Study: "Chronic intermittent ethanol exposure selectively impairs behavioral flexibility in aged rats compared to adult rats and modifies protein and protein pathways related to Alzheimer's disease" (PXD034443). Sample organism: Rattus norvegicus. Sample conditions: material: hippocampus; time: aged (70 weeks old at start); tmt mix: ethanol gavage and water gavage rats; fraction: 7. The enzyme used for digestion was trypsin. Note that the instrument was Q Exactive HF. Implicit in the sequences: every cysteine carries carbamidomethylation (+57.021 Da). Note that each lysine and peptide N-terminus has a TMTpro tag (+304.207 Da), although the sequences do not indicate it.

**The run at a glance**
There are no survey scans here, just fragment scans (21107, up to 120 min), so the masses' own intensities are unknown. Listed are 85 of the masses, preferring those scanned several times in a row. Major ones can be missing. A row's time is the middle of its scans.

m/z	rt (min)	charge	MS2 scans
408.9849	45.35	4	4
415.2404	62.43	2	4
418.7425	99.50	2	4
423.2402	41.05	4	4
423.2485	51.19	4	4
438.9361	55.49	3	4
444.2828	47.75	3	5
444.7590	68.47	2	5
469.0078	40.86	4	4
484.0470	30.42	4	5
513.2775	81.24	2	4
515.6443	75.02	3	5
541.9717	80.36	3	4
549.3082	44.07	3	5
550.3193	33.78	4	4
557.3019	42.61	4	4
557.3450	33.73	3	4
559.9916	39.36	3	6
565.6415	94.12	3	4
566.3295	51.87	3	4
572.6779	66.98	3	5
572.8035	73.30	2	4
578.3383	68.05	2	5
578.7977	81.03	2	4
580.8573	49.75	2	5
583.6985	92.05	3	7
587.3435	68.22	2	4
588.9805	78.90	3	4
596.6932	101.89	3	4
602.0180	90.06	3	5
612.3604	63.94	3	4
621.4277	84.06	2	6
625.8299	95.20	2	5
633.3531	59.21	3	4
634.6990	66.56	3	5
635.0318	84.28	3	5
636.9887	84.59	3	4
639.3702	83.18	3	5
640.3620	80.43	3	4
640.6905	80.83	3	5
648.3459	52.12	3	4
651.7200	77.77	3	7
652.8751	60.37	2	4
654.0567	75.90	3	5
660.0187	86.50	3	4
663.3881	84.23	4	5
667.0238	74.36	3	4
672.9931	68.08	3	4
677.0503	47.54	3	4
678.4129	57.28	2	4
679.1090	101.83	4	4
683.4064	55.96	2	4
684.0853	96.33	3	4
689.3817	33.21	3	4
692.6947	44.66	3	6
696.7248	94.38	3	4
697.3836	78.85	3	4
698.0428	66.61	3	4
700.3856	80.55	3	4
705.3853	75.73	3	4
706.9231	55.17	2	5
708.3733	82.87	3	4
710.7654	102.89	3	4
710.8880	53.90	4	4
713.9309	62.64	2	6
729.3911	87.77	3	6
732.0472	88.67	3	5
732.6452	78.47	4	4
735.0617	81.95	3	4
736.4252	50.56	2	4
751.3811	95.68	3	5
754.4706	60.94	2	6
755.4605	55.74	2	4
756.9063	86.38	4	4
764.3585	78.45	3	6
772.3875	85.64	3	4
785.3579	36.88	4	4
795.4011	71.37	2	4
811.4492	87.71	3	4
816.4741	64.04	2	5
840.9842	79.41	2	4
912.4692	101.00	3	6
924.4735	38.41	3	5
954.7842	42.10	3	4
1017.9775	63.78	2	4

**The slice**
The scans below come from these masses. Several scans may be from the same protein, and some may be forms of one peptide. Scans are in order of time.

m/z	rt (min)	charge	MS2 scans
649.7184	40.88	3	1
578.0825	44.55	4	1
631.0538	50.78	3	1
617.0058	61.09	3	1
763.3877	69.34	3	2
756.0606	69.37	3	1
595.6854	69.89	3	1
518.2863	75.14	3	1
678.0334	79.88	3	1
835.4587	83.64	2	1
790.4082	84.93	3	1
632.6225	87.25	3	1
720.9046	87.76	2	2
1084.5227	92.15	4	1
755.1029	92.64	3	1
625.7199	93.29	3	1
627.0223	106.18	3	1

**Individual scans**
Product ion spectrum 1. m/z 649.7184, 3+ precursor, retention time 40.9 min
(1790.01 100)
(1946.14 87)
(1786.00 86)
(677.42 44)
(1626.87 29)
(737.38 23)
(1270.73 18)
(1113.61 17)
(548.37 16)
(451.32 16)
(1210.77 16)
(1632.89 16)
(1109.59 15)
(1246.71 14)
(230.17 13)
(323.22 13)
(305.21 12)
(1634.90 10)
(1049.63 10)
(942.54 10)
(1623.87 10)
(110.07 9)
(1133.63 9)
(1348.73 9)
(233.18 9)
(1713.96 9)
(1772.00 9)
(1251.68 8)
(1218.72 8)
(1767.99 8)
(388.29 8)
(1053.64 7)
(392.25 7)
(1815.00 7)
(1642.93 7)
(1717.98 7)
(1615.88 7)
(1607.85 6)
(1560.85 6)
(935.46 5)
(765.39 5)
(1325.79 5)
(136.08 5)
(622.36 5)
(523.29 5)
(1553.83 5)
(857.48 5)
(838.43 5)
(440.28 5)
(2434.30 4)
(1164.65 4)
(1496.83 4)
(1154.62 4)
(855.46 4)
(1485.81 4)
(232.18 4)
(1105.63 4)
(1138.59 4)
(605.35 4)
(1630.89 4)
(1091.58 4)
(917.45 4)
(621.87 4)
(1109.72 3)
First choice: SMVN[Deamidated]TKPEK
Confidence in the match: almost certain, 99%
Annotated peaks: 451.32 -> y1 +K, 677.42 -> y3 +PE, 1109.72 -> y4 +K, 1210.77 -> y5 +T, 1325.79 -> y6 +N[Deamidated], 392.25 -> b1 +S, 523.29 -> b2 +M, 622.36 -> b3 +V, 737.38 -> b4 +N[Deamidated], 838.43 -> b5 +T, 1270.73 -> b6 +K, 1496.83 -> b8 +PE, 305.21 -> whole tag

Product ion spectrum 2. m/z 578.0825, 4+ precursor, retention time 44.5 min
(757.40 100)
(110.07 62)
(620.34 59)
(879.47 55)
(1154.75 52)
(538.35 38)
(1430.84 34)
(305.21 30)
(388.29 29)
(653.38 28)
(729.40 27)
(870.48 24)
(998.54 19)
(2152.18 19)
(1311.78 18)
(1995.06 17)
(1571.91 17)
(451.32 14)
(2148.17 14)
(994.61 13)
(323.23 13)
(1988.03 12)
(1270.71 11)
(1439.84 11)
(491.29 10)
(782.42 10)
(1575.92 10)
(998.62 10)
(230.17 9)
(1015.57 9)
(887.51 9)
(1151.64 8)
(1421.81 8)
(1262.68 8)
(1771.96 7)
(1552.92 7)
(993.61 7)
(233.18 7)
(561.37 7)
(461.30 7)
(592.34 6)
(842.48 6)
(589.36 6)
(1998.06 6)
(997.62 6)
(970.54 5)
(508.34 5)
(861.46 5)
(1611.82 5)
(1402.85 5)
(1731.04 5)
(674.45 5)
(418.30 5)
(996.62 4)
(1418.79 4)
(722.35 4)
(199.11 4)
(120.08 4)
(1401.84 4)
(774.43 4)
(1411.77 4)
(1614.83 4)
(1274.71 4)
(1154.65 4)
First choice: WEHLQKPEN[Deamidated]SK
Confidence in the match: almost certain, 99%
Annotated peaks: 451.32 -> y1 +K, 538.35 -> y2 +S, 653.38 -> y3 +N[Deamidated], 782.42 -> y4 +E, 879.47 -> y5 +P, 1311.78 -> y6 +K, 1439.84 -> y7 +Q, 1552.92 -> y8 +L, 491.29 -> b1 +W, 620.34 -> b2 +E, 757.40 -> b3 +H, 870.48 -> b4 +L, 998.54 -> b5 +Q, 1430.84 -> b6 +K, 1771.96 -> b9 +PEN[Deamidated], 861.46 -> y5-H2O, 592.34 -> a2, 729.40 -> a3, 842.48 -> a4, 970.54 -> a5, 1402.85 -> a6, 561.37 -> int QK, 674.45 -> int LQK, 774.43 -> int KPEN[Deamidated], 110.07 -> immonium H, 305.21 -> whole tag

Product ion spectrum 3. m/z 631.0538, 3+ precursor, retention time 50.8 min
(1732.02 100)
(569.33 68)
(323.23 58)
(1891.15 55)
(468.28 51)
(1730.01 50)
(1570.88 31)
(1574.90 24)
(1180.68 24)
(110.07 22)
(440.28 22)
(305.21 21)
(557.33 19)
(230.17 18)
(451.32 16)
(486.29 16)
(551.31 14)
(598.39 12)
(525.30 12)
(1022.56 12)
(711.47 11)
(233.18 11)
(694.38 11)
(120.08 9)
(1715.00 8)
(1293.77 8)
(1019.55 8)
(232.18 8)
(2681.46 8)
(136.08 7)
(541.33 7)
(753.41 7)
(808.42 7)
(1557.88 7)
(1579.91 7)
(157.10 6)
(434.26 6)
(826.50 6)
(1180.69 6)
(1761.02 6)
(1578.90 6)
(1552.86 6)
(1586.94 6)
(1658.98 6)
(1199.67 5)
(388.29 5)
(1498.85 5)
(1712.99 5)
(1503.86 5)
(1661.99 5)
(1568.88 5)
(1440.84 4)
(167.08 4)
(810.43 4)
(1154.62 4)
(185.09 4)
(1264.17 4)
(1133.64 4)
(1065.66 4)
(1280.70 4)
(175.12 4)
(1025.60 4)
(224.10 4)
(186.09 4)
First choice: EKAQDIFK
Confidence in the match: about even, 60%
Other contenders: EKAQDLFK, less likely, 30%
I/L variants: identical fragment masses.
Annotated peaks for the leading candidate: 451.32 -> y1 +K, 598.39 -> y2 +F, 711.47 -> y3 +I, 826.50 -> y4 +D, 1025.60 -> y6 +AQ, 434.26 -> b1 +E, 1065.66 -> b4 +KAQ, 1180.68 -> b5 +D, 1293.77 -> b6 +I, 1440.84 -> b7 +F, 1891.15 -> parent, 120.08 -> immonium F, 305.21 -> whole tag

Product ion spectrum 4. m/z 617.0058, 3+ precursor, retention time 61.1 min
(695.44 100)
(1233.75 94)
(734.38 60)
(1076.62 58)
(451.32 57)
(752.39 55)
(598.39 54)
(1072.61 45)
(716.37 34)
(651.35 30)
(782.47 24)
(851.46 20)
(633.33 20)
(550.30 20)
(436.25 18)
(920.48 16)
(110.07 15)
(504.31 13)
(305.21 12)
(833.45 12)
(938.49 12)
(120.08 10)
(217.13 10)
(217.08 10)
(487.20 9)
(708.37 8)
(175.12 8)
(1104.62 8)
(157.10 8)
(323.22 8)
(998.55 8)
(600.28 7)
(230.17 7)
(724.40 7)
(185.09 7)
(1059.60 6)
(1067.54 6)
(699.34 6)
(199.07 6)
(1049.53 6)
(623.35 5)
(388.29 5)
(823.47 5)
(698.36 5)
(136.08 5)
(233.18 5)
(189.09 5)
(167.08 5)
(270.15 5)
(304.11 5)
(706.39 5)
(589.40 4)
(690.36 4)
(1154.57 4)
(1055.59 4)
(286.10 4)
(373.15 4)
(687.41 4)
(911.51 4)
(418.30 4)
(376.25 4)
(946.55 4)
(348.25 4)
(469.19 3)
First choice: MNTTVSESPFK
Confidence in the match: almost certain, 99%
Annotated peaks: 451.32 -> y1 +K, 598.39 -> y2 +F, 695.44 -> y3 +P, 782.47 -> y4 +S, 911.51 -> y5 +E, 998.55 -> y6 +S, 436.25 -> b1 +M, 550.30 -> b2 +N, 651.35 -> b3 +T, 752.39 -> b4 +T, 851.46 -> b5 +V, 938.49 -> b6 +S, 1067.54 -> b7 +E, 1154.57 -> b8 +S, 633.33 -> b3-H2O, 734.38 -> b4-H2O, 833.45 -> b5-H2O, 920.48 -> b6-H2O, 1049.53 -> b7-H2O, 623.35 -> a3, 724.40 -> a4, 823.47 -> a5, 157.10 -> int SP-CO, 167.08 -> int SP-H2O, 185.09 -> int SP, 189.09 -> int SE-CO, 199.07 -> int SE-H2O, 217.08 -> int SE, 286.10 -> int SES-H2O, 304.11 -> int SES, 120.08 -> immonium F, 305.21 -> whole tag

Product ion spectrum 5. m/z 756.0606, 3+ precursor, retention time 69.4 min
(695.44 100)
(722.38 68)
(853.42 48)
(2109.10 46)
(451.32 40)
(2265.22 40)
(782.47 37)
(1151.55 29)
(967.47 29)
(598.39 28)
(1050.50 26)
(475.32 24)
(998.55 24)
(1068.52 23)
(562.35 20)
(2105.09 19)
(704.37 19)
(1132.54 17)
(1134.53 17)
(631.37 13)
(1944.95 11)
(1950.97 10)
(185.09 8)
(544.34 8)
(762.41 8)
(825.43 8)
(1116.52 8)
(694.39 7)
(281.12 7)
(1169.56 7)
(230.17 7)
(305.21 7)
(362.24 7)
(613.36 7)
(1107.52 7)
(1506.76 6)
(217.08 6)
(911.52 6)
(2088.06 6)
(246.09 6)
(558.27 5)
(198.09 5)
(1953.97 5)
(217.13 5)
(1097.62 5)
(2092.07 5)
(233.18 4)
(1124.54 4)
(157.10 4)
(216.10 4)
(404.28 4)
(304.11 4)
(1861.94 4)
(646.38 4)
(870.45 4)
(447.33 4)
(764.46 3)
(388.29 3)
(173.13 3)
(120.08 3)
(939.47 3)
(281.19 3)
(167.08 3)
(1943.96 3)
Against scan 4, the neutral mass is about 417.16 Da heavier. Shared peaks include that scan's y1, y2, y3, y4, y5 and y6. Shifted by that mass: scan 4's b1 to 853.42 (b5 here), b2 to 967.47 (b6 here), b3 to 1068.52 (b7 here), b4 to 1169.56 (b8 here).
First choice: GISCMNTTVSESPFK
Confidence in the match: almost certain, 99%
Annotated peaks: 451.32 -> y1 +K, 598.39 -> y2 +F, 695.44 -> y3 +P, 782.47 -> y4 +S, 911.52 -> y5 +E, 998.55 -> y6 +S, 1097.62 -> y7 +V, 362.24 -> b1 +G, 475.32 -> b2 +I, 562.35 -> b3 +S, 722.38 -> b4 +C, 853.42 -> b5 +M, 967.47 -> b6 +N, 1068.52 -> b7 +T, 1169.56 -> b8 +T, 764.46 -> y4-H2O, 544.34 -> b3-H2O, 704.37 -> b4-H2O, 1050.50 -> b7-H2O, 1151.55 -> b8-H2O, 447.33 -> a2, 694.39 -> a4, 825.43 -> a5, 939.47 -> a6, 157.10 -> int SP-CO, 167.08 -> int SP-H2O, 185.09 -> int SP, 198.09 -> int NT-H2O, 216.10 -> int NT, 217.08 -> int SE, 246.09 -> int MN, 304.11 -> int SES, 120.08 -> immonium F, 305.21 -> whole tag

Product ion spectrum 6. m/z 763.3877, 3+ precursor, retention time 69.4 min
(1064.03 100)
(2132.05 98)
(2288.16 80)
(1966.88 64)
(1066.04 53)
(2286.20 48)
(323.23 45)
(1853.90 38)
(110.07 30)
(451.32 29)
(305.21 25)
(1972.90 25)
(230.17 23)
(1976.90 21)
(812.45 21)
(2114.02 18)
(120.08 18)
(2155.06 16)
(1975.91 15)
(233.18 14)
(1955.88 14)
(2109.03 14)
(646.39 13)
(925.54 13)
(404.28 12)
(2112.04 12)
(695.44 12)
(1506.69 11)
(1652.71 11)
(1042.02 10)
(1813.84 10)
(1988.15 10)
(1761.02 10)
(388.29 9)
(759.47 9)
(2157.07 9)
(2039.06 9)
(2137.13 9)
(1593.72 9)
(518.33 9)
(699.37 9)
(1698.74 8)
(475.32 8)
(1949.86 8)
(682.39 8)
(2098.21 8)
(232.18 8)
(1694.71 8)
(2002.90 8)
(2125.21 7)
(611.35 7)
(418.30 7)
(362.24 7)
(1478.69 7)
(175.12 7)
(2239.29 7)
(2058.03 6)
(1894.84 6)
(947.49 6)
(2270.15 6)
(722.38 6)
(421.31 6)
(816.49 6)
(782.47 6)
First choice: GISCMNTTVSESPFK, carrying a sodium ion in place of a proton (+21.982 Da) at an undetermined site
Confidence in the match: about even, 40%
Annotated peaks: 451.32 -> y1 +K, 695.44 -> y3 +PF, 782.47 -> y4 +S, 1813.84 -> y13, 362.24 -> b1 +G, 475.32 -> b2 +I, 722.38 -> b4 +SC, 1506.69 -> b11, 1593.72 -> b12 +S, 1478.69 -> a11, 2288.16 -> parent, 120.08 -> immonium F, 305.21 -> whole tag

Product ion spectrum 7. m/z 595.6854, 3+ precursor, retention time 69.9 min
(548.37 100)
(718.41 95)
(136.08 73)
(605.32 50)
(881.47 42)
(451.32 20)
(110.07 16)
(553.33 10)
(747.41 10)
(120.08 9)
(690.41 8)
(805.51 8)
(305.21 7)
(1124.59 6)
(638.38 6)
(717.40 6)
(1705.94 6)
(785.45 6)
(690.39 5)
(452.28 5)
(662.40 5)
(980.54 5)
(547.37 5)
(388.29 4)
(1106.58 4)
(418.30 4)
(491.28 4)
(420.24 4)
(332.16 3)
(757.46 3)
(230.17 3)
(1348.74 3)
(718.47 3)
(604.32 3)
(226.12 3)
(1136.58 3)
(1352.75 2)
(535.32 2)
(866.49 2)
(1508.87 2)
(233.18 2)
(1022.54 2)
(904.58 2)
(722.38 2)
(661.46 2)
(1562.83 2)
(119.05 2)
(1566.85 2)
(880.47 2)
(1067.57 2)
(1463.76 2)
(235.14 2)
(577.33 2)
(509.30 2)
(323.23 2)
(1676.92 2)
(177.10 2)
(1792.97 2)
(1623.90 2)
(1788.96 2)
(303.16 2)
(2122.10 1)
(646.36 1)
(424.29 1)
First choice: DANLYVSGLPK
Confidence in the match: almost certain, 99%
Annotated peaks: 451.32 -> y1 +K, 548.37 -> y2 +P, 661.46 -> y3 +L, 718.47 -> y4 +G, 805.51 -> y5 +S, 904.58 -> y6 +V, 420.24 -> b1 +D, 491.28 -> b2 +A, 605.32 -> b3 +N, 718.41 -> b4 +L, 881.47 -> b5 +Y, 980.54 -> b6 +V, 1067.57 -> b7 +S, 1124.59 -> b8 +G, 1106.58 -> b8-H2O, 577.33 -> a3, 690.41 -> a4, 136.08 -> immonium Y, 305.21 -> whole tag

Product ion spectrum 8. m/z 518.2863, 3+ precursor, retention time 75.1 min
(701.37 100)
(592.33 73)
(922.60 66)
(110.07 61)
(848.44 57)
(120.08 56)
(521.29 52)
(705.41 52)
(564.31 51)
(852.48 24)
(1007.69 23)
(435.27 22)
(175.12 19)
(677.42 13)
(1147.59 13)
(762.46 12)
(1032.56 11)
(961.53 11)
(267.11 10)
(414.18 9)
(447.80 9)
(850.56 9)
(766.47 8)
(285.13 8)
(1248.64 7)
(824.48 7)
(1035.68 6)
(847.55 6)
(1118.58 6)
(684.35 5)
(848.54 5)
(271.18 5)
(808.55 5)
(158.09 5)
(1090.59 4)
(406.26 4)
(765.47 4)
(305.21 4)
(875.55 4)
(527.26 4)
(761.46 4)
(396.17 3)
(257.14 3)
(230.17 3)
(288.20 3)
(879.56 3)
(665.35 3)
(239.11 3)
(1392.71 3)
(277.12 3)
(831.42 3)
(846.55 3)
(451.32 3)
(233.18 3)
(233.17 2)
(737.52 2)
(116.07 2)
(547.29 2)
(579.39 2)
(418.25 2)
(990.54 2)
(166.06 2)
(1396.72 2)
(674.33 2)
First choice: TDALFHEFLR
Confidence in the match: almost certain, 99%
Annotated peaks: 175.12 -> y1 +R, 288.20 -> y2 +L, 435.27 -> y3 +F, 564.31 -> y4 +E, 701.37 -> y5 +H, 848.44 -> y6 +F, 961.53 -> y7 +L, 1032.56 -> y8 +A, 1147.59 -> y9 +D, 406.26 -> b1 +T, 521.29 -> b2 +D, 592.33 -> b3 +A, 705.41 -> b4 +L, 852.48 -> b5 +F, 1118.58 -> b7 +HE, 158.09 -> y1-NH3, 271.18 -> y2-NH3, 418.25 -> y3-NH3, 547.29 -> y4-NH3, 684.35 -> y5-NH3, 831.42 -> y6-NH3, 677.42 -> a4, 824.48 -> a5, 239.11 -> int HE-CO, 257.14 -> int FH-CO, 267.11 -> int HE, 277.12 -> int EF, 285.13 -> int FH, 396.17 -> int FHE-H2O, 414.18 -> int FHE, 527.26 -> int LFHE, 110.07 -> immonium H, 120.08 -> immonium F, 305.21 -> whole tag

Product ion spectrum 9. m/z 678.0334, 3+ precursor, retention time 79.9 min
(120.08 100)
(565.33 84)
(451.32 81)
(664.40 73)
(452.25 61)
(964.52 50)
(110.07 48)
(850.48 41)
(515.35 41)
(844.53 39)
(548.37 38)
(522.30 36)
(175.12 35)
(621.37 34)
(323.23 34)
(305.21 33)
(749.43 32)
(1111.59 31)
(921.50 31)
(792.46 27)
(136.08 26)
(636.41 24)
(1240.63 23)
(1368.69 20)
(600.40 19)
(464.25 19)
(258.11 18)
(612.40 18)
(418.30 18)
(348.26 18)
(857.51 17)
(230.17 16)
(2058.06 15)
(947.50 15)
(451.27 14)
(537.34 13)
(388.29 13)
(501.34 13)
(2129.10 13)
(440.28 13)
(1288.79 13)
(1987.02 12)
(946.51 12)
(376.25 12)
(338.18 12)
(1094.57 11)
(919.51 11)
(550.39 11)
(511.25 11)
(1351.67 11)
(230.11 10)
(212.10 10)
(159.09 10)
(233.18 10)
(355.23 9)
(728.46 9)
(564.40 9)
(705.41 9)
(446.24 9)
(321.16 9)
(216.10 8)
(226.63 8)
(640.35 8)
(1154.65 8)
First choice: M[Oxidation]LVQEFNTQVALYR
Confidence in the match: almost certain, 99%
Annotated peaks: 175.12 -> y1 +R, 338.18 -> y2 +Y, 451.27 -> y3 +L, 522.30 -> y4 +A, 621.37 -> y5 +V, 749.43 -> y6 +Q, 850.48 -> y7 +T, 964.52 -> y8 +N, 1111.59 -> y9 +F, 1240.63 -> y10 +E, 1368.69 -> y11 +Q, 452.25 -> b1 +M[Oxidation], 565.33 -> b2 +L, 664.40 -> b3 +V, 792.46 -> b4 +Q, 921.50 -> b5 +E, 321.16 -> y2-NH3, 946.51 -> y8-H2O, 947.50 -> y8-NH3, 1094.57 -> y9-NH3, 1351.67 -> y11-NH3, 501.34 -> b2-CH4SO, 600.40 -> b3-CH4SO, 728.46 -> b4-CH4SO, 857.51 -> b5-CH4SO, 537.34 -> a2, 636.41 -> a3, 212.10 -> int TQ-H2O, 216.10 -> int NT, 230.11 -> int TQ, 258.11 -> int QE, 120.08 -> immonium F, 136.08 -> immonium Y, 305.21 -> whole tag

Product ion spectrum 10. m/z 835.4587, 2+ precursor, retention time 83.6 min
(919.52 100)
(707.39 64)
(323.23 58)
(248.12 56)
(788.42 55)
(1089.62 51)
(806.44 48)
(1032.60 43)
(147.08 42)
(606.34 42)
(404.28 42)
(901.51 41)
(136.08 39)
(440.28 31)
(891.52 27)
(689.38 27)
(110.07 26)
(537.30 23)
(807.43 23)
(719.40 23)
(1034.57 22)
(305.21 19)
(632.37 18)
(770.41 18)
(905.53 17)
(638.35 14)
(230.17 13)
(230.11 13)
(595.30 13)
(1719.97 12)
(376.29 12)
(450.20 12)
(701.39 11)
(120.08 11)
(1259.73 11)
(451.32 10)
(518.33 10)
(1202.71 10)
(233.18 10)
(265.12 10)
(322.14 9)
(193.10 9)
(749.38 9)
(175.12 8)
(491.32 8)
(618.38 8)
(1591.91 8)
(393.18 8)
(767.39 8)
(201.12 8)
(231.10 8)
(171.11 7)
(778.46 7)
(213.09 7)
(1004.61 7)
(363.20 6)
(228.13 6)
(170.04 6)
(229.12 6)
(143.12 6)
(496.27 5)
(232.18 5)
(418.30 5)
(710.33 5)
First choice: VNNSSLIGLGYTQ
Confidence in the match: almost certain, 99%
Annotated peaks: 147.08 -> y1 +Q, 248.12 -> y2 +T, 404.28 -> b1 +V, 518.33 -> b2 +N, 632.37 -> b3 +N, 719.40 -> b4 +S, 919.52 -> b6 +SL, 1032.60 -> b7 +I, 1089.62 -> b8 +G, 1202.71 -> b9 +L, 1259.73 -> b10 +G, 230.11 -> y2-H2O, 231.10 -> y2-NH3, 393.18 -> y3-H2O, 450.20 -> y4-H2O, 701.39 -> b4-H2O, 788.42 -> b5-H2O, 901.51 -> b6-H2O, 376.29 -> a1, 891.52 -> a6, 1004.61 -> a7, 143.12 -> int IG-CO, 171.11 -> int IG, 201.12 -> int SL, 228.13 -> int GLG, 265.12 -> int YT, 322.14 -> int GYT, 136.08 -> immonium Y, 305.21 -> whole tag

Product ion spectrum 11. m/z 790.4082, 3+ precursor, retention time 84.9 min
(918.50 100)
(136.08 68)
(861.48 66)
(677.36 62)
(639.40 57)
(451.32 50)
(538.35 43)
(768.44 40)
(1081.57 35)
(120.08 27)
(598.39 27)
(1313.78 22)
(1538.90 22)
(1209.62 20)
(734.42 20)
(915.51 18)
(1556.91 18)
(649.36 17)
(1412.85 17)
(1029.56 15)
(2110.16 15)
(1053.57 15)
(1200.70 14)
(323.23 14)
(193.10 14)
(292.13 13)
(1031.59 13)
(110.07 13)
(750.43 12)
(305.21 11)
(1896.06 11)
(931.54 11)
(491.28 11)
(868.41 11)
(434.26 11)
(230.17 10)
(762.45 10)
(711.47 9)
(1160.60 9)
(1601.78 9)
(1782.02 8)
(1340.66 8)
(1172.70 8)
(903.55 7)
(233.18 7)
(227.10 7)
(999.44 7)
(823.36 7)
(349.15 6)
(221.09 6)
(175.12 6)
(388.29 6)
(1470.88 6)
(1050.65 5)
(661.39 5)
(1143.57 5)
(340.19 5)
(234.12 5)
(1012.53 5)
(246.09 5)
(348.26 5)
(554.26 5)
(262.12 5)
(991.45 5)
First choice: EGWLAGYQMNFETSK
Confidence in the match: almost certain, 99%
Annotated peaks: 451.32 -> y1 +K, 538.35 -> y2 +S, 639.40 -> y3 +T, 768.44 -> y4 +E, 915.51 -> y5 +F, 1029.56 -> y6 +N, 1160.60 -> y7 +M, 434.26 -> b1 +E, 491.28 -> b2 +G, 677.36 -> b3 +W, 861.48 -> b5 +LA, 918.50 -> b6 +G, 1081.57 -> b7 +Y, 1209.62 -> b8 +Q, 1340.66 -> b9 +M, 1601.78 -> b11 +NF, 750.43 -> y4-H2O, 1012.53 -> y6-NH3, 1143.57 -> y7-NH3, 649.36 -> a3, 1053.57 -> a7, 193.10 -> int GY-CO, 221.09 -> int GY, 234.12 -> int NF-CO, 246.09 -> int MN, 262.12 -> int NF, 292.13 -> int YQ, 349.15 -> int GYQ, 120.08 -> immonium F, 136.08 -> immonium Y, 305.21 -> whole tag

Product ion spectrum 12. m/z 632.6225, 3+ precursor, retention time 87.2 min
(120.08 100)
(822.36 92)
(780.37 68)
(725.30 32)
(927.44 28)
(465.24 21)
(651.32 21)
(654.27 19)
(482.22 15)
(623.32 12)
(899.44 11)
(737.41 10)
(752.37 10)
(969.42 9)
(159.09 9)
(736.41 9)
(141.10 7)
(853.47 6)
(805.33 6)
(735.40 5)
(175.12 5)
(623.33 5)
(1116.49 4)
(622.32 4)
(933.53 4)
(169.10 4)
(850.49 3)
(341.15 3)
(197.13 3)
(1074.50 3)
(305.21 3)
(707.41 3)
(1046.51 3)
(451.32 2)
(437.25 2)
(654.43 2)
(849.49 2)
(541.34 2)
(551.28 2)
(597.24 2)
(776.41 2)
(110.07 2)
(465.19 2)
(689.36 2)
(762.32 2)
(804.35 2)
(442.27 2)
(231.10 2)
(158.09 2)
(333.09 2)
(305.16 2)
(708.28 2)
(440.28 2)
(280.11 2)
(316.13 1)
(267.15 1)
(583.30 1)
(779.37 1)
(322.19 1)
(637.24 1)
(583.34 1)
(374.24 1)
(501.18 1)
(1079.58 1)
First choice: CWEFFPAGDCFR
Confidence in the match: almost certain, 99%
Annotated peaks: 175.12 -> y1 +R, 322.19 -> y2 +F, 482.22 -> y3 +C, 597.24 -> y4 +D, 654.27 -> y5 +G, 725.30 -> y6 +A, 822.36 -> y7 +P, 969.42 -> y8 +F, 1116.49 -> y9 +F, 465.24 -> b1 +C, 651.32 -> b2 +W, 780.37 -> b3 +E, 927.44 -> b4 +F, 1074.50 -> b5 +F, 158.09 -> y1-NH3, 305.16 -> y2-NH3, 465.19 -> y3-NH3, 637.24 -> y5-NH3, 708.28 -> y6-NH3, 804.35 -> y7-H2O, 805.33 -> y7-NH3, 437.25 -> a1, 623.33 -> a2, 752.37 -> a3, 899.44 -> a4, 1046.51 -> a5, 141.10 -> int PA-CO, 169.10 -> int PA, 316.13 -> int WE, 333.09 -> int GDC, 341.15 -> int PAGD, 501.18 -> int PAGDC, 120.08 -> immonium F, 159.09 -> immonium W, 305.21 -> whole tag

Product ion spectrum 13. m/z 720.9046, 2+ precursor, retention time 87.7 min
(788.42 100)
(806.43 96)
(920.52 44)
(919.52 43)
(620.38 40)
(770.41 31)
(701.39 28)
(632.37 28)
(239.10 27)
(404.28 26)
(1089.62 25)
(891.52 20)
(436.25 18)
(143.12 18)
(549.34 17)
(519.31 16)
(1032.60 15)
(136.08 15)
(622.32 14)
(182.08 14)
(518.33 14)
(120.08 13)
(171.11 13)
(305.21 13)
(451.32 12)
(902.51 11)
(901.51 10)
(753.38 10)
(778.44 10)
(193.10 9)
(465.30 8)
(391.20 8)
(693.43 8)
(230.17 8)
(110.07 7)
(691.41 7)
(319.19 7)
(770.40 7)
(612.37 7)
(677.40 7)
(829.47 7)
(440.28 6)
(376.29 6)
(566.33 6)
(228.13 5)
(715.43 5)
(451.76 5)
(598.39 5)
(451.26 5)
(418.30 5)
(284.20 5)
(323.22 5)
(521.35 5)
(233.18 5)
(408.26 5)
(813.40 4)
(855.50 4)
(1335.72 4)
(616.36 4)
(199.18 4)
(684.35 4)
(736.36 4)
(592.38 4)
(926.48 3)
Relative to scan 10, this peptide measures about 229.11 Da lighter. The peaks in common include scan 10's b1, b2, b3, b6, b7 and b8.
First choice: VNNSSLIGLGY
Confidence in the match: almost certain, 99%
Annotated peaks: 182.08 -> y1 +Y, 239.10 -> y2 +G, 404.28 -> b1 +V, 518.33 -> b2 +N, 632.37 -> b3 +N, 806.43 -> b5 +SS, 919.52 -> b6 +L, 1032.60 -> b7 +I, 1089.62 -> b8 +G, 391.20 -> y4-H2O, 701.39 -> b4-H2O, 788.42 -> b5-H2O, 901.51 -> b6-H2O, 376.29 -> a1, 778.44 -> a5, 891.52 -> a6, 143.12 -> int IG-CO, 171.11 -> int IG, 228.13 -> int GLG, 284.20 -> int LIG, 136.08 -> immonium Y, 305.21 -> whole tag, 902.51 -> b6-H2O 13C, 920.52 -> b6 13C

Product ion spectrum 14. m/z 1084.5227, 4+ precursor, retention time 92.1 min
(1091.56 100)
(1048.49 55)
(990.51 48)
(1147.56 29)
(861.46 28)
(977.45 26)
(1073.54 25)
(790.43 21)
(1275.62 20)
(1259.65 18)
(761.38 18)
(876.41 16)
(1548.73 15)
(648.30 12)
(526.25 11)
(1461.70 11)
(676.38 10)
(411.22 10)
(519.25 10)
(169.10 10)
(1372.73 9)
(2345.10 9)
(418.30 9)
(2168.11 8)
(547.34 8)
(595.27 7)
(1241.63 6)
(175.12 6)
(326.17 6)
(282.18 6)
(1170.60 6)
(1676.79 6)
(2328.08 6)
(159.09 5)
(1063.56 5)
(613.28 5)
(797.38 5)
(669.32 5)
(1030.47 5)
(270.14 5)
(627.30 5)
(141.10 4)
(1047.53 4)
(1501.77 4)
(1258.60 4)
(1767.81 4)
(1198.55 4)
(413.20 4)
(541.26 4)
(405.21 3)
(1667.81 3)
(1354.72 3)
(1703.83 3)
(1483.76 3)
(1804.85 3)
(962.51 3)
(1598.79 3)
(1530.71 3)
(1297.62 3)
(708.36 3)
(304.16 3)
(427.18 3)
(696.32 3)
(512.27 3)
First choice: IEENAETPALEDSLSSPLDSQQQSWQVATDIENTER
Confidence in the match: almost certain, 99%
Annotated peaks: 175.12 -> y1 +R, 304.16 -> y2 +E, 405.21 -> y3 +T, 519.25 -> y4 +N, 648.30 -> y5 +E, 761.38 -> y6 +I, 876.41 -> y7 +D, 977.45 -> y8 +T, 1048.49 -> y9 +A, 1147.56 -> y10 +V, 1275.62 -> y11 +Q, 1461.70 -> y12 +W, 1548.73 -> y13 +S, 1676.79 -> y14 +Q, 1804.85 -> y15 +Q, 2345.10 -> y20, 418.30 -> b1 +I, 547.34 -> b2 +E, 676.38 -> b3 +E, 790.43 -> b4 +N, 861.46 -> b5 +A, 990.51 -> b6 +E, 1091.56 -> b7 +T, 1259.65 -> b9 +PA, 1372.73 -> b10 +L, 1501.77 -> b11 +E, 1703.83 -> b13 +DS, 1030.47 -> y9-H2O, 1258.60 -> y11-NH3, 1530.71 -> y13-H2O, 2328.08 -> y20-NH3, 1073.54 -> b7-H2O, 1170.60 -> b8-H2O, 1241.63 -> b9-H2O, 1354.72 -> b10-H2O, 1483.76 -> b11-H2O, 1598.79 -> b12-H2O, 962.51 -> a6, 1063.56 -> a7, 141.10 -> int PA-CO, 169.10 -> int PA, 270.14 -> int TPA, 282.18 -> int PAL, 326.17 -> int PLD, 411.22 -> int PALE, 413.20 -> int SPLD, 526.25 -> int PALED, 541.26 -> int PLDSQ, 613.28 -> int PALEDS, 669.32 -> int PLDSQQ, 159.09 -> immonium W

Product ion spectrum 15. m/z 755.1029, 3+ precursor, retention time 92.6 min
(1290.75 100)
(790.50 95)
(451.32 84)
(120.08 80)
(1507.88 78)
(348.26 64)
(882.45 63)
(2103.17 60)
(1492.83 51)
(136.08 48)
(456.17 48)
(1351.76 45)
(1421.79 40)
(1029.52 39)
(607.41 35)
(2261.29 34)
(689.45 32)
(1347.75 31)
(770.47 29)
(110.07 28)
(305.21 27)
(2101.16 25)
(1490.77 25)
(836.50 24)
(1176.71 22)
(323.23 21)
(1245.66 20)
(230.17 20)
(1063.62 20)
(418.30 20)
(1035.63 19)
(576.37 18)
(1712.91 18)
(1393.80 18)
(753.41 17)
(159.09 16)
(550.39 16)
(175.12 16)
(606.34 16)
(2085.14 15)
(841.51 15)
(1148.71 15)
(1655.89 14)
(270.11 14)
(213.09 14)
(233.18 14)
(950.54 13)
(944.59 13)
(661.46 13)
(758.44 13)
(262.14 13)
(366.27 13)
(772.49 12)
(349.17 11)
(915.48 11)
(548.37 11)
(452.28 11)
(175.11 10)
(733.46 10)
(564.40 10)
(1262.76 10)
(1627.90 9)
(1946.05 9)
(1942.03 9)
First choice: FRLDNLLNMAYGVK via the M+1 peak
Confidence in the match: almost certain, 99%
Annotated peaks: 451.32 -> y1 +K, 550.39 -> y2 +V, 607.41 -> y3 +G, 770.47 -> y4 +Y, 841.51 -> y5 +A, 452.28 -> b1 +F, 836.50 -> b4 +RLD, 950.54 -> b5 +N, 1063.62 -> b6 +L, 1176.71 -> b7 +L, 1290.75 -> b8 +N, 1421.79 -> b9 +M, 1492.83 -> b10 +A, 1655.89 -> b11 +Y, 1712.91 -> b12 +G, 1035.63 -> a6, 1148.71 -> a7, 1262.76 -> a8, 1393.80 -> a9, 1627.90 -> a11, 120.08 -> immonium F, 136.08 -> immonium Y, 305.21 -> whole tag

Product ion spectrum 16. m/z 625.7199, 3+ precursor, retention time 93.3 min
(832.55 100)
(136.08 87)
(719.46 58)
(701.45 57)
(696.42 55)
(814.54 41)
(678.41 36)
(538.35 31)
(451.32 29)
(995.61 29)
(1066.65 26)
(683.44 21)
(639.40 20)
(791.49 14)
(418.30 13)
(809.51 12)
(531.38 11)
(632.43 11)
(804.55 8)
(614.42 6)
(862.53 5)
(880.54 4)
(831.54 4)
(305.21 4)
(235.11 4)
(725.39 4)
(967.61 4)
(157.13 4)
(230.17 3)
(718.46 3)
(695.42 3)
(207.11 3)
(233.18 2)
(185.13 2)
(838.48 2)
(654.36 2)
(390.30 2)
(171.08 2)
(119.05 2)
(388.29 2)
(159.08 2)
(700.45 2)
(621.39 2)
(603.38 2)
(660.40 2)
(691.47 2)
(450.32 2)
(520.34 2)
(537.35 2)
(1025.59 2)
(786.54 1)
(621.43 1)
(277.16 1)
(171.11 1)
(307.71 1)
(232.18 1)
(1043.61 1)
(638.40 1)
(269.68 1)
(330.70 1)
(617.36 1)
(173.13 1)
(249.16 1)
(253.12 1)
First choice: ILTSLYALGTSK
Confidence in the match: almost certain, 99%
Annotated peaks: 451.32 -> y1 +K, 538.35 -> y2 +S, 269.68 -> y2^2, 639.40 -> y3 +T, 696.42 -> y4 +G, 809.51 -> y5 +L, 880.54 -> y6 +A, 1043.61 -> y7 +Y, 418.30 -> b1 +I, 531.38 -> b2 +L, 632.43 -> b3 +T, 719.46 -> b4 +S, 832.55 -> b5 +L, 995.61 -> b6 +Y, 1066.65 -> b7 +A, 520.34 -> y2-H2O, 621.39 -> y3-H2O, 678.41 -> y4-H2O, 791.49 -> y5-H2O, 862.53 -> y6-H2O, 1025.59 -> y7-H2O, 614.42 -> b3-H2O, 701.45 -> b4-H2O, 814.54 -> b5-H2O, 390.30 -> a1, 691.47 -> a4, 804.55 -> a5, 967.61 -> a6, 157.13 -> int AL-CO, 159.08 -> int GT, 171.11 -> int LG, 185.13 -> int AL, 207.11 -> int YA-CO, 235.11 -> int YA, 249.16 -> int LY-CO, 277.16 -> int LY, 136.08 -> immonium Y, 305.21 -> whole tag

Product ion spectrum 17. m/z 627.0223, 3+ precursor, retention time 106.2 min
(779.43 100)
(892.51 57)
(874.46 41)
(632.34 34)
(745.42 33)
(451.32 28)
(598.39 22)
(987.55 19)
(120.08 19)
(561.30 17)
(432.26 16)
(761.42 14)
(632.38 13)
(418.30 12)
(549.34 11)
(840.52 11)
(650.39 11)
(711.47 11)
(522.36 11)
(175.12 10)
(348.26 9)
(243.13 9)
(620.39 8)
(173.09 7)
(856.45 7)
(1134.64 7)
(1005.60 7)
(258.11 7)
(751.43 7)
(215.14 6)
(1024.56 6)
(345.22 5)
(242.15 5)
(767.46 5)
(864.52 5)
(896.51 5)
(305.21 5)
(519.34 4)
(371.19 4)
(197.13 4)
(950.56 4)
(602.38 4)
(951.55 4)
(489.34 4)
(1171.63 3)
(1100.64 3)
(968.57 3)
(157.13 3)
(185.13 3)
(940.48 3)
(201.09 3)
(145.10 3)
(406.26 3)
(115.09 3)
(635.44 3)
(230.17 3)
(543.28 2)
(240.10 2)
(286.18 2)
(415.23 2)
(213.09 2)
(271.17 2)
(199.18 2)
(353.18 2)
First choice: LMTEIIELAESGIR
Confidence in the match: almost certain, 99%
Annotated peaks: 175.12 -> y1 +R, 345.22 -> y3 +GI, 432.26 -> y4 +S, 561.30 -> y5 +E, 632.34 -> y6 +A, 745.42 -> y7 +L, 874.46 -> y8 +E, 987.55 -> y9 +I, 1100.64 -> y10 +I, 418.30 -> b1 +L, 549.34 -> b2 +M, 650.39 -> b3 +T, 779.43 -> b4 +E, 892.51 -> b5 +I, 1005.60 -> b6 +I, 1134.64 -> b7 +E, 271.17 -> y2-NH3, 415.23 -> y4-NH3, 856.45 -> y8-H2O, 632.38 -> b3-H2O, 761.42 -> b4-H2O, 751.43 -> a4, 864.52 -> a5, 157.13 -> int LA-CO, 173.09 -> int AE-CO, 185.13 -> int LA, 201.09 -> int AE, 215.14 -> int EI-CO, 243.13 -> int EI, 305.21 -> whole tag

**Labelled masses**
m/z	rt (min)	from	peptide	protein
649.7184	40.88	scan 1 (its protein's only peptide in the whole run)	SMVN[Deamidated]TKPEK	Cdc37 (rests on one peptide)
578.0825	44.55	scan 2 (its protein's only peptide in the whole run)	WEHLQKPEN[Deamidated]SK	Sort1 (rests on one peptide)
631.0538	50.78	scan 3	EKAQDIFK (I or L uncertain)	Ryr2
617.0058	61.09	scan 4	MNTTVSESPFK	Ppa1
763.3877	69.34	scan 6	GISCMNTTVSESPFK plus a sodium ion in place of a proton (+21.982 Da), site not determined (only a guess)	Ppa1, if the peptide is right
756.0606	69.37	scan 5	GISCMNTTVSESPFK	Ppa1
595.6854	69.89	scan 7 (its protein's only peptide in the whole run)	DANLYVSGLPK	Elavl4 (or a close relative) (rests on one peptide)
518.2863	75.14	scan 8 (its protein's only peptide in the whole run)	TDALFHEFLR	Cbarp (rests on one peptide)
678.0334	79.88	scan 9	M[Oxidation]LVQEFNTQVALYR	Rgs7bp
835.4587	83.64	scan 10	VNNSSLIGLGYTQ	Vdac1
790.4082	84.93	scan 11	EGWLAGYQMNFETSK	Vdac1
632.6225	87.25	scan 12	CWEFFPAGDCFR	Ryr2
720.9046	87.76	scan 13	VNNSSLIGLGY	Vdac1
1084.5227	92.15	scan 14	IEENAETPALEDSLSSPLDSQQQSWQVATDIENTER	Rgs7bp
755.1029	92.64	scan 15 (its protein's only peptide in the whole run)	FRLDNLLNMAYGVK via the M+1 peak	Elavl4 (or a close relative) (rests on one peptide)
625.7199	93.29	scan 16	ILTSLYALGTSK	Ryr2
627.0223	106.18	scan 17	LMTEIIELAESGIR	Ryr2

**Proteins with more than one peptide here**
- Scans 3, 12, 16 and 17: 4 peptides of Ryanodine receptor 2 (Ryr2, B0LPN4). These scans cover residues 2879-2886, 3125-3136, 3206-3219 and 4936-4947 of its 4955 residues.
- Scans 4 and 5: 2 peptides of inorganic diphosphatase (Ppa1, Q499R7). These scans cover residues 281-295 of its 331 residues. Scan 6 may belong here too.
- Scans 7 and 15: 2 peptides of ELAV-like protein 4 (Elavl4, O09032). These scans cover residues 136-146 and 249-262 of its 385 residues. Each could also come from a close relative.
- Scans 9 and 14: 2 peptides of Regulator of G-protein signaling 7-binding protein (Rgs7bp, Q5FVH8). These scans cover residues 55-68 and 169-204 of its 257 residues.
- Scans 10, 11 and 13: 3 peptides of Non-selective voltage-gated ion channel VDAC1 (Vdac1, Q9Z2L0). These scans cover residues 147-161 and 237-249 of its 283 residues.